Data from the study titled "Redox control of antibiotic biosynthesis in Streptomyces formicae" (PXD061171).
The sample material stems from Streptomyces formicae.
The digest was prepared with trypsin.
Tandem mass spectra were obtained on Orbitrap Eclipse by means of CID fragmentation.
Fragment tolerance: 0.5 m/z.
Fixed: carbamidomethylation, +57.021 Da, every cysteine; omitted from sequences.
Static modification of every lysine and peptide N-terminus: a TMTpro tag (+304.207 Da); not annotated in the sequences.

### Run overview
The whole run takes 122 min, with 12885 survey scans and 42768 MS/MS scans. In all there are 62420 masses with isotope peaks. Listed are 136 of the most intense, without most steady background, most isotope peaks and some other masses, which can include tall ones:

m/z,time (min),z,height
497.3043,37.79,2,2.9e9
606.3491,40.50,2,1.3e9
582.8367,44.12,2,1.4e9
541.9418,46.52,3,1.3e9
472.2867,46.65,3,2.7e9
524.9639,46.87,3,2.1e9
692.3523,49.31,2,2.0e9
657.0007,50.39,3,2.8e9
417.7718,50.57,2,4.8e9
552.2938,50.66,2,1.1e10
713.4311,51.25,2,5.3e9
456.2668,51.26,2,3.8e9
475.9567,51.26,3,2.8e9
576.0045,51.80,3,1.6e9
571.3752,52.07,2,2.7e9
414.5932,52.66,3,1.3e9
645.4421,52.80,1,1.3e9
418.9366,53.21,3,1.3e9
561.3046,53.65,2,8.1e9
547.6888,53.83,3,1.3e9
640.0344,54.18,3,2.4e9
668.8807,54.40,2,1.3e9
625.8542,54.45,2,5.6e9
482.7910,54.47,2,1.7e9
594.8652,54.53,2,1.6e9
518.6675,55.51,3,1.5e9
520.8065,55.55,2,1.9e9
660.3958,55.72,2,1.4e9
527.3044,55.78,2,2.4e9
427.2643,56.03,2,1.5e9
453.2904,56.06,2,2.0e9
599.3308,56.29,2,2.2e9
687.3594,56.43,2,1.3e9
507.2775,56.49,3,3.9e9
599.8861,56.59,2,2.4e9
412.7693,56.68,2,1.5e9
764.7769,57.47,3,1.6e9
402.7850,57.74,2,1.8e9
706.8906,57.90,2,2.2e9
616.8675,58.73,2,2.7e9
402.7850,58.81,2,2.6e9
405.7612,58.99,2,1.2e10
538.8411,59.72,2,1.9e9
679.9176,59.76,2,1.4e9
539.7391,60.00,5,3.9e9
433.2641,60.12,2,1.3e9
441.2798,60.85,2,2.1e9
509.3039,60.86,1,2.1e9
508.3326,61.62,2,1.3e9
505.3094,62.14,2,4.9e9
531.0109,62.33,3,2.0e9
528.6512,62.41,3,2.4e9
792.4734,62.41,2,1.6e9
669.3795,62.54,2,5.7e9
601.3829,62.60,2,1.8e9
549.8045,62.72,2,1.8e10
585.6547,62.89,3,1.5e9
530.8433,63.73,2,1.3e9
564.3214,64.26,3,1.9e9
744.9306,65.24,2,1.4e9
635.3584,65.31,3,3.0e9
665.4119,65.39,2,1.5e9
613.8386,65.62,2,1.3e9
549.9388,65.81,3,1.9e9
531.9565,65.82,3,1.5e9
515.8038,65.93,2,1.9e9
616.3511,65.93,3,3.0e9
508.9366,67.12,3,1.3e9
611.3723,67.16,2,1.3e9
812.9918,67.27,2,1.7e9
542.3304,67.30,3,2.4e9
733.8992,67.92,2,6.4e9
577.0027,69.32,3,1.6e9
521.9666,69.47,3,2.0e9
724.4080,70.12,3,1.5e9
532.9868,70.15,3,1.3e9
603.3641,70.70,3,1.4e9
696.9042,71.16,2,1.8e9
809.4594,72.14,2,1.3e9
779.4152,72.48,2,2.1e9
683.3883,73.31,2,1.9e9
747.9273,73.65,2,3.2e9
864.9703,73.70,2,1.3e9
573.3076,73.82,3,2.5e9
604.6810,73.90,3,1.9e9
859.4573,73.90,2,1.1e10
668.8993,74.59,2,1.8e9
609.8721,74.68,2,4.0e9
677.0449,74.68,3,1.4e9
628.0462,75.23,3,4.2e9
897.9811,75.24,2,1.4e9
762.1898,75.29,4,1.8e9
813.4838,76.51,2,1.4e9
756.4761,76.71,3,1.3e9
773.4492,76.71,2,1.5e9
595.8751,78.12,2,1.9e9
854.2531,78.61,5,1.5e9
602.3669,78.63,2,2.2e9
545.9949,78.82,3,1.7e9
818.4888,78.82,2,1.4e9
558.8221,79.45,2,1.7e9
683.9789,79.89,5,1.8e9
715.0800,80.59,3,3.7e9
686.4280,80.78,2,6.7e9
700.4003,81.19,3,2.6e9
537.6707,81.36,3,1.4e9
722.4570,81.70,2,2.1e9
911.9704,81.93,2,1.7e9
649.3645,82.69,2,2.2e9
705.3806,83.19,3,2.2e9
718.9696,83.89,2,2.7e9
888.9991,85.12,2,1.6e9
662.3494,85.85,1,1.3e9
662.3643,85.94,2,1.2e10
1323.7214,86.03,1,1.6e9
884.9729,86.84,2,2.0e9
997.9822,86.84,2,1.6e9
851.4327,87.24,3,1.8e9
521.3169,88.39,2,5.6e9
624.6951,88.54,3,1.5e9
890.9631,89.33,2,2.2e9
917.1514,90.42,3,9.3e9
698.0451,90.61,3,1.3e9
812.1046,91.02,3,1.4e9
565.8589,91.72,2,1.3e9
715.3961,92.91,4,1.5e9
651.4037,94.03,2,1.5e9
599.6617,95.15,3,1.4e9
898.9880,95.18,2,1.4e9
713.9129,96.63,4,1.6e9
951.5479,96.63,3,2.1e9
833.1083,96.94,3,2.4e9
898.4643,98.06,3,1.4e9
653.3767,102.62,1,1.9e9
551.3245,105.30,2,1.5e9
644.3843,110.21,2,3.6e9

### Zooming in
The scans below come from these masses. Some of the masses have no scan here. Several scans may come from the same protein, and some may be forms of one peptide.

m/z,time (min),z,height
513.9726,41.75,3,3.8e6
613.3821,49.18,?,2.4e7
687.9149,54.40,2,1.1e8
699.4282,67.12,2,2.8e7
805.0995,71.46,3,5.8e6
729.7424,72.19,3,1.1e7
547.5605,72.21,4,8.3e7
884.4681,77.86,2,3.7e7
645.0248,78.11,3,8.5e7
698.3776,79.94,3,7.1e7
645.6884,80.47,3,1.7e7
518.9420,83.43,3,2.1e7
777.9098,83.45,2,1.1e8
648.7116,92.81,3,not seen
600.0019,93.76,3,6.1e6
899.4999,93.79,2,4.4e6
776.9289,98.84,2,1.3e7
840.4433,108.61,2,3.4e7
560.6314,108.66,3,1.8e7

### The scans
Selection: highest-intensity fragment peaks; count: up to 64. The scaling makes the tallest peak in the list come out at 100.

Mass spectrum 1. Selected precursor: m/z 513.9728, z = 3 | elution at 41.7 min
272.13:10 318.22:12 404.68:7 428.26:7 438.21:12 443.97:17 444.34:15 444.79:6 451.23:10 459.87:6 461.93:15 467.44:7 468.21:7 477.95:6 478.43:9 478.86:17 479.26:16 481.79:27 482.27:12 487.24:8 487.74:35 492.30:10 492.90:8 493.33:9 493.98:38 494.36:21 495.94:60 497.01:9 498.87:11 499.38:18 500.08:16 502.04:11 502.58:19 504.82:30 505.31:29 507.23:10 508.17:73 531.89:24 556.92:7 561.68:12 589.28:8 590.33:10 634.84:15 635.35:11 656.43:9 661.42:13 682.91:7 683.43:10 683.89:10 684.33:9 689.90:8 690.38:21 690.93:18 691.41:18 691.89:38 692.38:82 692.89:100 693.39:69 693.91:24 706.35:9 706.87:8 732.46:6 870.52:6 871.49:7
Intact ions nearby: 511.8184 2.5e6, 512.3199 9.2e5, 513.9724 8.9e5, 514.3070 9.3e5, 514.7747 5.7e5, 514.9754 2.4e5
Fragment ions:
ion	m/z
y2	272.13
y7²⁺	404.68
y3	428.26
b8²⁺	507.23
prec-H2O³⁺	508.17
b9²⁺	556.92
b3	590.33
b10²⁺	634.84
b4	661.42
b11²⁺	683.43
b5	732.46
Call: LTAAASGHVRPR
Match confidence: 0.90

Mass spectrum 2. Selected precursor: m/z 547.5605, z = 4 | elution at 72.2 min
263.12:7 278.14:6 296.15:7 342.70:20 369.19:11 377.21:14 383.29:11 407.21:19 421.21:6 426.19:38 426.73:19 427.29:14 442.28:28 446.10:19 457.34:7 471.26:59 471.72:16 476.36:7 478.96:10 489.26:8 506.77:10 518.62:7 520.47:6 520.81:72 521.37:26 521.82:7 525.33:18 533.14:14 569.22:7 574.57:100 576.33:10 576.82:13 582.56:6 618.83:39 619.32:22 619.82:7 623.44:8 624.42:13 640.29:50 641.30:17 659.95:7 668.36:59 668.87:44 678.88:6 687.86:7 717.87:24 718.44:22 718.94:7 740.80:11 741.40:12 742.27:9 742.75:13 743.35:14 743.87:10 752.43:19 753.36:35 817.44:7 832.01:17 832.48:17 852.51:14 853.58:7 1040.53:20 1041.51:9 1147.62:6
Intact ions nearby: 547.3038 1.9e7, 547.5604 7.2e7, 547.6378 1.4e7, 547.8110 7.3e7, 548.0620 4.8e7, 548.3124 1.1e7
Fragment ions:
ion	m/z
y5²⁺	263.12
b2²⁺	278.14
b3²⁺	342.70
y3	369.19
y7²⁺ or y11-H2O³⁺	377.21
y11³⁺	383.29
b4²⁺	407.21
y4	426.19
y8²⁺	426.73
b1	442.28
b5²⁺	471.26
y9²⁺	476.36
b6²⁺	520.81
y5	525.33
b7²⁺	569.22
y11²⁺	574.57
b8²⁺	618.83
y6	640.29
y6 iso1	641.30
b9²⁺	668.36
y13-H2O²⁺	678.88
y13²⁺	687.86
b10²⁺	717.87
y14-H2O²⁺	743.35
y14²⁺	752.43
y7	753.36
b12²⁺	832.01
y8	852.51
y8 iso1	853.58
b6	1040.53
b6 iso1	1041.51
y11	1147.62
Call: HLEEQVPVVVLDVGHGR
Match confidence: 0.99

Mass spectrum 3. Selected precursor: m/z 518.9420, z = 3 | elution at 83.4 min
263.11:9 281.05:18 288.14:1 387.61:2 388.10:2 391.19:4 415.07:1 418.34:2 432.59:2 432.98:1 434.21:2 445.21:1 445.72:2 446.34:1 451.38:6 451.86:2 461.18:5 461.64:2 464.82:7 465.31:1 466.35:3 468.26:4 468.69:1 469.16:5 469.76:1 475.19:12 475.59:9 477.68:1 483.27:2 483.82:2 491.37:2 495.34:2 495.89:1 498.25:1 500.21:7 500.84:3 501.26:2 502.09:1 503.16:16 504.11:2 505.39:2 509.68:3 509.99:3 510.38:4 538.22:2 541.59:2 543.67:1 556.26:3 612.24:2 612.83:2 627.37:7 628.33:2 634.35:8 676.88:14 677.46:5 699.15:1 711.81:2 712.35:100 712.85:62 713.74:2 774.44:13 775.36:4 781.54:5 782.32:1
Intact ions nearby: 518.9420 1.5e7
Fragment ions:
ion	m/z
b5²⁺	464.82
b2	505.39
y5	556.26
y6	627.37
y6 iso1	628.33
b3	634.35
b9²⁺	676.88
b10²⁺	712.35
y7	774.44
y7 iso1	775.36
b4	781.54
Call: TVEFFASHEAL
Match confidence: 0.99

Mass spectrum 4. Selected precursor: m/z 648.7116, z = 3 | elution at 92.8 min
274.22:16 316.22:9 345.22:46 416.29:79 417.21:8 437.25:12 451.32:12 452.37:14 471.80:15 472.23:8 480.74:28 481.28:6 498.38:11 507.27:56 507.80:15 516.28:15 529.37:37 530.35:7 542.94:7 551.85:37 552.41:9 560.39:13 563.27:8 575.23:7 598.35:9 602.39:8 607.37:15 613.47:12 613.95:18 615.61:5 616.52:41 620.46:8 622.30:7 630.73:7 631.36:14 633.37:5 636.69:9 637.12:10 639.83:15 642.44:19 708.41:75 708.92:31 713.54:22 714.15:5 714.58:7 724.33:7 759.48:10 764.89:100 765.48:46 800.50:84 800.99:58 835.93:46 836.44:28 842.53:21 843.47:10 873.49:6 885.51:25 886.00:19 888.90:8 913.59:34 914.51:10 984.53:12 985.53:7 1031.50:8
Fragment ions:
ion	m/z
y2	274.22
y3	345.22
y4	416.29
y4 iso1	417.21
b8-H2O²⁺	507.27
b8²⁺	516.28
y5	529.37
y5 iso1	530.35
b9-H2O²⁺	542.94
b9²⁺	551.85
b3	560.39
b10-H2O²⁺	607.37
b4-H2O	613.47
b10²⁺	616.52
b4	631.36
y6	642.44
b12²⁺	708.41
y7	713.54
b5	759.48
b13²⁺	764.89
b14²⁺	800.50
b15²⁺	835.93
y8	842.53
y8 iso1	843.47
b6	873.49
b16²⁺	885.51
y9	913.59
y9 iso1	914.51
y10	984.53
y10 iso1	985.53
b8	1031.50
Call: ALAAQNSAAEALLAAVR
Match confidence: 0.99

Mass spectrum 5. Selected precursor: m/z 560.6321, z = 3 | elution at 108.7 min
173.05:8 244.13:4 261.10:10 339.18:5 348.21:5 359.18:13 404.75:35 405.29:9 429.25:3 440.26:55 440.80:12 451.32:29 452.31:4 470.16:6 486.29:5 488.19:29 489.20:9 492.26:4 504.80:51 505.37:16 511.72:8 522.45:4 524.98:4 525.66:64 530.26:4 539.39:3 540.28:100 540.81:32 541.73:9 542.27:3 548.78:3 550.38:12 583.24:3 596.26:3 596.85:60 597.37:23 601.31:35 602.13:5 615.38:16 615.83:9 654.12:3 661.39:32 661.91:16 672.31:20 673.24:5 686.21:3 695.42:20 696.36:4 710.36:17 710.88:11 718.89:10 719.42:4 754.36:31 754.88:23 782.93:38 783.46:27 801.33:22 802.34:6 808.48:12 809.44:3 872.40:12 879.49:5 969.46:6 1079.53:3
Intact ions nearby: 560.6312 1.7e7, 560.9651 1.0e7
Fragment ions:
ion	m/z
y2	173.05
y3	244.13
y4	359.18
b5²⁺	404.75
b6²⁺	440.26
b1	452.31
y5-H2O	470.16
y5	488.19
y5 iso1	489.20
b7²⁺	504.80
b8²⁺	540.28
y6-H2O	583.24
b9²⁺	596.85
y6	601.31
y6 iso1	602.13
b10²⁺	661.39
y7	672.31
y7 iso1	673.24
b4	695.42
b4 iso1	696.36
b11-H2O²⁺ or b11-NH3²⁺	710.36
b11²⁺	718.89
b12²⁺	754.36
b13²⁺	782.93
y8	801.33
y8 iso1	802.34
b5	808.48
b5 iso1	809.44
y9	872.40
b6	879.49
b8	1079.53
Call: FATALAEALEDAGP
Match confidence: 0.99

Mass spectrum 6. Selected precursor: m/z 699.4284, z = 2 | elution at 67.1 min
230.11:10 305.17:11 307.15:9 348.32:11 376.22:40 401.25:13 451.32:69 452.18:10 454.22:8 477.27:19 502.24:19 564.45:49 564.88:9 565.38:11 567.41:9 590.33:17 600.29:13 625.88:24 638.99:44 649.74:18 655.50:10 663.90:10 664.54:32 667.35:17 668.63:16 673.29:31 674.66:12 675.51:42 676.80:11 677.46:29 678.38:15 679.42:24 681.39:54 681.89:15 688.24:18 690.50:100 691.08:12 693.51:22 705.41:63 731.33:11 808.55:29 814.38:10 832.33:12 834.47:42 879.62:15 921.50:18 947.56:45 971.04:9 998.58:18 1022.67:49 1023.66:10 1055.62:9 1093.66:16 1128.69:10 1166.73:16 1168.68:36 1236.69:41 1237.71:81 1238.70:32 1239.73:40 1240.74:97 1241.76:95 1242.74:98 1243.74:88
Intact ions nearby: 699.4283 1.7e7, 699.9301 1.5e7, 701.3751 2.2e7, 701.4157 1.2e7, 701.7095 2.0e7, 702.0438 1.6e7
Fragment ions:
ion	m/z
a1	348.32
b1	376.22
y1	451.32
y1 iso1	452.18
b2	477.27
y2	564.45
b3	590.33
a4	677.46
prec-H2O²⁺	690.50
y3	693.51
b4	705.41
y4	808.55
b5	834.47
y5	921.50
b6	947.56
y6	1022.67
y6 iso1	1023.66
Call: ATLDELK
Match confidence: 0.99

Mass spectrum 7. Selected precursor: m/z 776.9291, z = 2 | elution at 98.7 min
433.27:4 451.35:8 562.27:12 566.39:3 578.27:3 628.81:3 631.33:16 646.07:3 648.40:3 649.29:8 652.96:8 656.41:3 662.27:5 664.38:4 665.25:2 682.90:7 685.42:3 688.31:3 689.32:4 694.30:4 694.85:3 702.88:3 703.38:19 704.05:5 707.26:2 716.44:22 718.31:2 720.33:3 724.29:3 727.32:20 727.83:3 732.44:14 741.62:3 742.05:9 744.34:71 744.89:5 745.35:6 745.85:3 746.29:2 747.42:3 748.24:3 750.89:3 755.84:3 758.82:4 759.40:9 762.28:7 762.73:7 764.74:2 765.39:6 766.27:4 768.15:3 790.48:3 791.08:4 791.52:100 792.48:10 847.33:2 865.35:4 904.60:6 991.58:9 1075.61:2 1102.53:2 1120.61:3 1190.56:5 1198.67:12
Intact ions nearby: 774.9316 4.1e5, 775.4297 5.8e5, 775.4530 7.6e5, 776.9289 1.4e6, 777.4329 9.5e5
Fragment ions: -
Call: unidentified

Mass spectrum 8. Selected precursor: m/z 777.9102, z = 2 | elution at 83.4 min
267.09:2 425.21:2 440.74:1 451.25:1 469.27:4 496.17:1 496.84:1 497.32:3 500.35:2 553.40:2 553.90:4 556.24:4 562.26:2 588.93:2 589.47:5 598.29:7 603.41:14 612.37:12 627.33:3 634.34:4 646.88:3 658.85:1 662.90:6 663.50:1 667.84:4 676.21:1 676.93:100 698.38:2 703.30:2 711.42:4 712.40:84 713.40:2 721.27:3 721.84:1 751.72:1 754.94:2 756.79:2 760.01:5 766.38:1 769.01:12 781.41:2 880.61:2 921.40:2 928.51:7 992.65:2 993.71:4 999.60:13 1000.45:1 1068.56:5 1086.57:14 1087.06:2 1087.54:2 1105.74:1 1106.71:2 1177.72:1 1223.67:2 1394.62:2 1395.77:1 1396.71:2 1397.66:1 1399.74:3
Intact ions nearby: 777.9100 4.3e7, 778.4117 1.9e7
Same neutral mass as scan 3, in a different charge state and at about the same time. Recurring here: scan 3's b3, b9²⁺, b10²⁺, y5 and y6.
Fragment ions:
ion	m/z
y4	469.27
y5	556.24
b8-H2O²⁺	603.41
b8²⁺	612.37
y6	627.33
b3	634.34
b9²⁺	676.93
b10²⁺	712.40
prec-H2O²⁺	769.01
b5	928.51
b6	999.60
b6 iso1	1000.45
b7-H2O	1068.56
b7	1086.57
b8	1223.67
Call: TVEFFASHEAL
Match confidence: 0.99

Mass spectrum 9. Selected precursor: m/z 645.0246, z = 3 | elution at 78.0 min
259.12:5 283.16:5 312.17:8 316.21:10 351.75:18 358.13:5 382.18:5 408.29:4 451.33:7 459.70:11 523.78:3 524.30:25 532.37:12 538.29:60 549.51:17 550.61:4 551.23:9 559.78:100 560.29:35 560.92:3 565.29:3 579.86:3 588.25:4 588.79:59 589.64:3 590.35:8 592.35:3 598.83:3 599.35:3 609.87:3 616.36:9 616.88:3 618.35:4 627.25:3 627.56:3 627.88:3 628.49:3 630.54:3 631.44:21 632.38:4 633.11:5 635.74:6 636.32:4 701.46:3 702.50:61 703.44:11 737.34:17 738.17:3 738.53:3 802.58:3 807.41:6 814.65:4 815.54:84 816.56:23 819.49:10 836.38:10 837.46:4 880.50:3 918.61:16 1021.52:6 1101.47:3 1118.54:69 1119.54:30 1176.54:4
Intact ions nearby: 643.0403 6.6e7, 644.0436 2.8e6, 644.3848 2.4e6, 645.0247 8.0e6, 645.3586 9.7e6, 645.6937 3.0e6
Fragment ions:
ion	m/z
y2	312.17
b4²⁺	316.21
b5²⁺	351.75
b3	532.37
b9²⁺	549.51
y9-NH3²⁺ or y9-H2O²⁺	551.23
y9²⁺	559.78
y4	590.35
y10²⁺	616.36
b4	631.44
b4 iso1	632.38
y12²⁺	701.46
b5	702.50
b5 iso1	703.44
y5	737.34
y5 iso1	738.17
b6	815.54
b6 iso1	816.56
y6-NH3	819.49
y6	836.38
y6 iso1	837.46
y8	1021.52
y9	1118.54
y9 iso1	1119.54
Call: AGVVAIPNAVFYDHR
Match confidence: 0.99

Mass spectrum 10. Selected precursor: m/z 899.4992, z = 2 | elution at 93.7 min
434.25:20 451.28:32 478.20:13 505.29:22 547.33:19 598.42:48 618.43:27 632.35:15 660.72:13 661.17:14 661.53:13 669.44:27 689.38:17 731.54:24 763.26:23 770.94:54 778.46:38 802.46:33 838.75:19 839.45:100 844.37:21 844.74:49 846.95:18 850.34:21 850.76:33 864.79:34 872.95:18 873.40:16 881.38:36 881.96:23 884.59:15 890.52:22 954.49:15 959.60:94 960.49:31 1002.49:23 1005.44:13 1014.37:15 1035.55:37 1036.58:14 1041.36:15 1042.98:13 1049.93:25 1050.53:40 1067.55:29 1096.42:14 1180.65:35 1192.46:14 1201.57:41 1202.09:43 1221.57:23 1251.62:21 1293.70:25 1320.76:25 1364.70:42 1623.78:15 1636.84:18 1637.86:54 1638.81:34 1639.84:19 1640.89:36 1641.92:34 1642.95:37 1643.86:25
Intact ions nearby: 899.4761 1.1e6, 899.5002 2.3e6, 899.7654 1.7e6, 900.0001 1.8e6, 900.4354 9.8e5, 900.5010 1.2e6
Fragment ions:
ion	m/z
b1	434.25
y8²⁺	478.20
b2	505.29
y5	547.33
b3	618.43
b4	731.54
y7	839.45
b5	844.74
prec-H2O²⁺	890.52
y8	954.49
b6	959.60
b6 iso1	960.49
y9	1067.55
y10	1180.65
b8	1251.62
y11	1293.70
b9-H2O	1320.76
y12	1364.70
b12	1623.78
Call: EALLLDYESALTR
Match confidence: 0.99

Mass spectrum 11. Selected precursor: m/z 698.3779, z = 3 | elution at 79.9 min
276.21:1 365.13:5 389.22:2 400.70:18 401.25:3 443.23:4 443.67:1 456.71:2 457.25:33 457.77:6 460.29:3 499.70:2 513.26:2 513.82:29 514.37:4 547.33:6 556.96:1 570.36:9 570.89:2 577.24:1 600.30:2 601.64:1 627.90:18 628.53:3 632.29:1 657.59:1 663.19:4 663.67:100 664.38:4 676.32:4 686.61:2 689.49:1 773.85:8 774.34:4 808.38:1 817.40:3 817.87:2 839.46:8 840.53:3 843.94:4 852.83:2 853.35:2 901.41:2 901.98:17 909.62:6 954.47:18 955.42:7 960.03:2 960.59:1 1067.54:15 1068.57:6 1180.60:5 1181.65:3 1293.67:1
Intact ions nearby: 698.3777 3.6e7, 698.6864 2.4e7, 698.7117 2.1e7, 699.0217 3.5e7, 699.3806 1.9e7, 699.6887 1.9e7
Compared with scan 10, the neutral mass is about 295.13 Da heavier. Shared peaks include scan 10's y5, y7, y8, y9, y10 and y11.
Fragment ions:
ion	m/z
y2	276.21
b4²⁺	365.13
y3	389.22
b5²⁺	400.70
y4-NH3	443.23
b6²⁺	457.25
y4	460.29
b7²⁺	513.82
y5	547.33
b8²⁺	570.36
b9²⁺	627.90
y6	676.32
b11²⁺	773.85
b12²⁺	817.40
y7	839.46
y7 iso1	840.53
b13-H2O²⁺	843.94
b14²⁺	909.62
y8	954.47
y8 iso1	955.42
y9	1067.54
y9 iso1	1068.57
y10	1180.60
y10 iso1	1181.65
y11	1293.67
Call: ASHEALLLDYESALTR
Match confidence: 0.99

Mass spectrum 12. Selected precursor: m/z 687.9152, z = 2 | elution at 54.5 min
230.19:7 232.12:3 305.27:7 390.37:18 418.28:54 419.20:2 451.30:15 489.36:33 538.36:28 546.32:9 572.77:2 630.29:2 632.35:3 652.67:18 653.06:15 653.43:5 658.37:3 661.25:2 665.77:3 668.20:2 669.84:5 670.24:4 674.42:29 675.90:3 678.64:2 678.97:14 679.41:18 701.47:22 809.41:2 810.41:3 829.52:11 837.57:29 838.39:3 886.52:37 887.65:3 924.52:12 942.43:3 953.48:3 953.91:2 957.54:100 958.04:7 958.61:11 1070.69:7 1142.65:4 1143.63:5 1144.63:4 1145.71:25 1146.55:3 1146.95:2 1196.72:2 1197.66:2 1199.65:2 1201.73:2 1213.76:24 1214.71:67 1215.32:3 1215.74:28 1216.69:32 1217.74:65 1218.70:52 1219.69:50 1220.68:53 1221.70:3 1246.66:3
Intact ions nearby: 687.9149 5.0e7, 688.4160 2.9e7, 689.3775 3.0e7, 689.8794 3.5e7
Fragment ions:
ion	m/z
a1	390.37
b1	418.28
b1 iso1	419.20
y1	451.30
b2	489.36
y2	538.36
b3	546.32
b4	674.42
prec-H2O²⁺	678.97
y3	701.47
y4	829.52
b5	837.57
b5 iso1	838.39
y5	886.52
y5 iso1	887.65
b6	924.52
y6	957.54
Call: IAGQYSK
Match confidence: 0.99

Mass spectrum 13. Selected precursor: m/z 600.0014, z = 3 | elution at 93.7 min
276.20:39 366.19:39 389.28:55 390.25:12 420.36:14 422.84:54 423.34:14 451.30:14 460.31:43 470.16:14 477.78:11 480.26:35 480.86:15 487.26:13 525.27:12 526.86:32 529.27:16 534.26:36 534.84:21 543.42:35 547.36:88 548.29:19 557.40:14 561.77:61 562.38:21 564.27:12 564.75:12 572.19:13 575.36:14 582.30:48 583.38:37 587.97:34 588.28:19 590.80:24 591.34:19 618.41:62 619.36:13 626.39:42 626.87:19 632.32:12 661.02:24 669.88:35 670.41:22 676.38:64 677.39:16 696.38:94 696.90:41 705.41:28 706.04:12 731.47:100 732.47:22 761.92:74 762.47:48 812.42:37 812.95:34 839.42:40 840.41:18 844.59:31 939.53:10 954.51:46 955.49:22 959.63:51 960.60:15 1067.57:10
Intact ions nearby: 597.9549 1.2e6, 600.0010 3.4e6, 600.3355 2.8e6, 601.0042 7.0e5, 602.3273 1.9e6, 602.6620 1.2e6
The same neutral mass as scan 10, in a different charge state and at about the same time. The peaks in common include that scan's b4, b5, b6, y5, y7, y8, y8²⁺ and y9.
Fragment ions:
ion	m/z
y2	276.20
y3	389.28
y3 iso1	390.25
y7²⁺	420.36
y4	460.31
y8²⁺	477.78
b6²⁺	480.26
b2-H2O	487.26
y9²⁺	534.26
y5	547.36
y5 iso1	548.29
b7²⁺	561.77
y10²⁺	590.80
b3	618.41
b3 iso1	619.36
b8²⁺	626.39
b9-H2O²⁺	661.02
b9²⁺	669.88
y6	676.38
y6 iso1	677.39
b10-H2O²⁺	696.38
b10²⁺	705.41
b4	731.47
b4 iso1	732.47
b11²⁺	761.92
b12²⁺	812.42
y7	839.42
y7 iso1	840.41
b5	844.59
y8	954.51
y8 iso1	955.49
b6	959.63
b6 iso1	960.60
y9	1067.57
Call: EALLLDYESALTR
Match confidence: 0.99

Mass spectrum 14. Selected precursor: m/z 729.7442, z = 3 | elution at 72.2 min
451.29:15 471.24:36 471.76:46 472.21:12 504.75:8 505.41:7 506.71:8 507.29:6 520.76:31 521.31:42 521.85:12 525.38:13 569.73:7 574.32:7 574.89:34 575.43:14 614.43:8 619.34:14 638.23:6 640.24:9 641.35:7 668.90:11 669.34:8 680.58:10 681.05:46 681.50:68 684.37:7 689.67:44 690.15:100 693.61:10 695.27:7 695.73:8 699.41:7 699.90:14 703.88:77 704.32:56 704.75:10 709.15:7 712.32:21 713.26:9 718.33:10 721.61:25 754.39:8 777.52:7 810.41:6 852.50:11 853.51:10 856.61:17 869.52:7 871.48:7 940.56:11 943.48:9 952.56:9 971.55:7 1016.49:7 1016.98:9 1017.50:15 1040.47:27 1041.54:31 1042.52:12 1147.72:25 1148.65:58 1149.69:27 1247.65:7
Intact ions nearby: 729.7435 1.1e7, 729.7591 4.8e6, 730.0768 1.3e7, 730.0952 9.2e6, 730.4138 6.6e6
The same neutral mass as scan 2, at another charge and at about the same time. Recurring here: scan 2's b6, b6²⁺, b10²⁺, y5, y6, y8, y11 and y11²⁺.
Fragment ions:
ion	m/z
b5²⁺	471.24
y5-H2O	507.29
b6²⁺	520.76
y5	525.38
y11²⁺	574.32
b8²⁺	619.34
y6	640.24
b3	684.37
b10-H2O²⁺	709.15
b10²⁺	718.33
y8	852.50
b6	1040.47
y11	1147.72
Call: HLEEQVPVVVLDVGHGR
Match confidence: 0.90

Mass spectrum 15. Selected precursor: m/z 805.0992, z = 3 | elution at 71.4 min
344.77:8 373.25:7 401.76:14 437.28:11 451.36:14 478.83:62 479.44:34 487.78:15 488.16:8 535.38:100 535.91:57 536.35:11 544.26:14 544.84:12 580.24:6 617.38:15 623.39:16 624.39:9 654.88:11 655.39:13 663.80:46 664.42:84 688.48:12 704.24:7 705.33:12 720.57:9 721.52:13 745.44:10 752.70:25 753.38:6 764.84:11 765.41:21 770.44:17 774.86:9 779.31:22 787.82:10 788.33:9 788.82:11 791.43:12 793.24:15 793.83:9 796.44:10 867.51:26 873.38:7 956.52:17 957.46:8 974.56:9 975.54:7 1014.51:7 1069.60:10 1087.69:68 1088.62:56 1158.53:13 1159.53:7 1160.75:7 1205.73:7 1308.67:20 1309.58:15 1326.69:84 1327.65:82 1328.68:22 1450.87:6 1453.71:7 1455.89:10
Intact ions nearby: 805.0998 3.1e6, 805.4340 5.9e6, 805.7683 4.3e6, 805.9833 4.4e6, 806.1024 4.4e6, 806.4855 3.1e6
Fragment ions:
ion	m/z
b4²⁺	344.77
b5²⁺	373.25
b6²⁺	401.76
y1	451.36
b8²⁺	487.78
b9-H2O²⁺	535.38
b9²⁺	544.26
b3	617.38
y3	623.39
y10-H2O²⁺	654.88
y10²⁺	663.80
b4	688.48
y11²⁺	720.57
b5	745.44
y5	867.51
b8-H2O	956.52
b8-H2O iso1	957.46
b8	974.56
b8 iso1	975.54
y6	1014.51
b9	1087.69
b9 iso1	1088.62
y8	1158.53
y8 iso1	1159.53
y10-H2O	1308.67
y10-H2O iso1	1309.58
y10	1326.69
y10 iso1	1327.65
Call: ALQAGGATLPAGSFDEDGK
Match confidence: 0.99

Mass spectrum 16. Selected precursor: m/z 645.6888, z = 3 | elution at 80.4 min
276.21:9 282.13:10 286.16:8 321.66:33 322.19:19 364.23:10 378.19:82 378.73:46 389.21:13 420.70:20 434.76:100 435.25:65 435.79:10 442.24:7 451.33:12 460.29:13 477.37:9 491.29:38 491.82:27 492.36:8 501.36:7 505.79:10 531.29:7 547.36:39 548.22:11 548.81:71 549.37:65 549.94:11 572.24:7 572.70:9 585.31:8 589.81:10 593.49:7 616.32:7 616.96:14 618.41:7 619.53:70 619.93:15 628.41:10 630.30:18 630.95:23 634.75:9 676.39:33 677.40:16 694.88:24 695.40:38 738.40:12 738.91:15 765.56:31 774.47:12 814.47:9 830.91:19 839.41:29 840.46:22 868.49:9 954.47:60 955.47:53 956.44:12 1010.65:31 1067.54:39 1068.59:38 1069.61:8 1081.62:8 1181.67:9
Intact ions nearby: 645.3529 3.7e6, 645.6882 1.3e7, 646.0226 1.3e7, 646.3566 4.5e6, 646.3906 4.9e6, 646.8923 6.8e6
Against scan 10, the neutral mass is about 137.06 Da heavier. Recurring here: scan 10's y5, y7, y8 and y9. Shifted by that mass: that scan's b4 to 868.49 (b5 here).
Fragment ions:
ion	m/z
y2	276.21
b2²⁺	286.16
b3²⁺	321.66
b4²⁺	378.19
y3	389.21
y7²⁺	420.70
b5²⁺	434.76
y4	460.29
b6²⁺	491.29
y5	547.36
y5 iso1	548.22
b7²⁺	548.81
b8²⁺	630.30
y6	676.39
y6 iso1	677.40
b9²⁺	694.88
b10²⁺ or y13-H2O²⁺	738.40
y7	839.41
b5	868.49
y8	954.47
y9	1067.54
Call: HEALLLDYESALTR
Match confidence: 0.99

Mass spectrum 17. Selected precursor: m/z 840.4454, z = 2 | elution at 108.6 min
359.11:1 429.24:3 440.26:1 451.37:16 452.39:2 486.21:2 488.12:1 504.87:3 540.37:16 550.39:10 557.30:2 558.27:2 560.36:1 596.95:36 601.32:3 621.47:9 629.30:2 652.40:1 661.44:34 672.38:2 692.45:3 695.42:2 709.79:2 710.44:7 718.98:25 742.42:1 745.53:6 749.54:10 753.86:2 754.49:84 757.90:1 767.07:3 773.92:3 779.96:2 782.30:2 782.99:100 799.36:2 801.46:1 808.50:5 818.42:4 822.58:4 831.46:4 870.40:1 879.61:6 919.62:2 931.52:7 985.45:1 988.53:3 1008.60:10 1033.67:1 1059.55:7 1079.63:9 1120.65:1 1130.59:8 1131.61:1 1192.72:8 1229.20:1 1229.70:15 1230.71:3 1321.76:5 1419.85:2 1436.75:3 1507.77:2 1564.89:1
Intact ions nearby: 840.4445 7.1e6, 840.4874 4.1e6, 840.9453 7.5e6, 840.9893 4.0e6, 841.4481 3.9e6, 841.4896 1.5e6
The same neutral mass as scan 5, in a different charge state and at about the same time. Recurring here: that scan's b4, b5, b6, b8, y6 and y7.
Fragment ions:
ion	m/z
y6	601.32
y7	672.38
b4	695.42
b5	808.50
prec-H2O²⁺	831.46
b6	879.61
b7	1008.60
b8	1079.63
b9	1192.72
b10	1321.76
b11	1436.75
b12	1507.77
b13	1564.89
Call: FATALAEALEDAGP
Match confidence: 0.99

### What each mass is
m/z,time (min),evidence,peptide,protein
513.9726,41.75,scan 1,LTAAASGHVRPR,Ferrichrome ABC transporter (A0A291QN08)
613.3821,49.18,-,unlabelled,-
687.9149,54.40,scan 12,IAGQYSK,Phospho-2-dehydro-3-deoxyheptonate aldolase (A0A291Q6K7)
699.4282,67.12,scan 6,ATLDELK,"RND multidrug efflux transporter, Acriflavin resistance protein (A0A291Q6M6)"
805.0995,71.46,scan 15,ALQAGGATLPAGSFDEDGK,"RND multidrug efflux transporter, Acriflavin resistance protein (A0A291Q6M6)"
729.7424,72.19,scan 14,HLEEQVPVVVLDVGHGR,Ferrichrome ABC transporter (A0A291QN08)
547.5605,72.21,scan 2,HLEEQVPVVVLDVGHGR,Ferrichrome ABC transporter (A0A291QN08)
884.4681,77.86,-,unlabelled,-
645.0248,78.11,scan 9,AGVVAIPNAVFYDHR,Probable N-succinyldiaminopimelate aminotransferase DapC (A0A291QCT9)
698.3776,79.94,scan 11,ASHEALLLDYESALTR,Phospho-2-dehydro-3-deoxyheptonate aldolase (A0A291Q6K7)
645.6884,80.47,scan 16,HEALLLDYESALTR,Phospho-2-dehydro-3-deoxyheptonate aldolase (A0A291Q6K7)
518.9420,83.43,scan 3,TVEFFASHEAL,Phospho-2-dehydro-3-deoxyheptonate aldolase (A0A291Q6K7)
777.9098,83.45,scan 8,TVEFFASHEAL,Phospho-2-dehydro-3-deoxyheptonate aldolase (A0A291Q6K7)
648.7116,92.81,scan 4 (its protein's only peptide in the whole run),ALAAQNSAAEALLAAVR,DUF541 domain-containing protein (A0A291QL26) (rests on one peptide)
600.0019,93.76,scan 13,EALLLDYESALTR,Phospho-2-dehydro-3-deoxyheptonate aldolase (A0A291Q6K7)
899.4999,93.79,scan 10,EALLLDYESALTR,Phospho-2-dehydro-3-deoxyheptonate aldolase (A0A291Q6K7)
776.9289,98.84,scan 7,unlabelled,-
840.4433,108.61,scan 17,FATALAEALEDAGP,Ferrichrome ABC transporter (A0A291QN08)
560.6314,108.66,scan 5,FATALAEALEDAGP,Ferrichrome ABC transporter (A0A291QN08)

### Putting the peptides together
- Scans 1, 2, 5, 14 and 17: 3 peptides of Ferrichrome ABC transporter (KY5_7835, A0A291QN08). These scans cover residues 114-130, 165-176 and 274-287 of its 287 residues.
- Scans 3, 8, 10, 11, 12, 13 and 16: 5 peptides of Phospho-2-dehydro-3-deoxyheptonate aldolase (KY5_2099c, A0A291Q6K7). These scans cover residues 149-155 and 265-285 of its 485 residues.
- Scans 6 and 15: 2 peptides of RND multidrug efflux transporter, Acriflavin resistance protein (KY5_2148c, A0A291Q6M6). These scans cover residues 205-223 and 767-773 of its 1048 residues.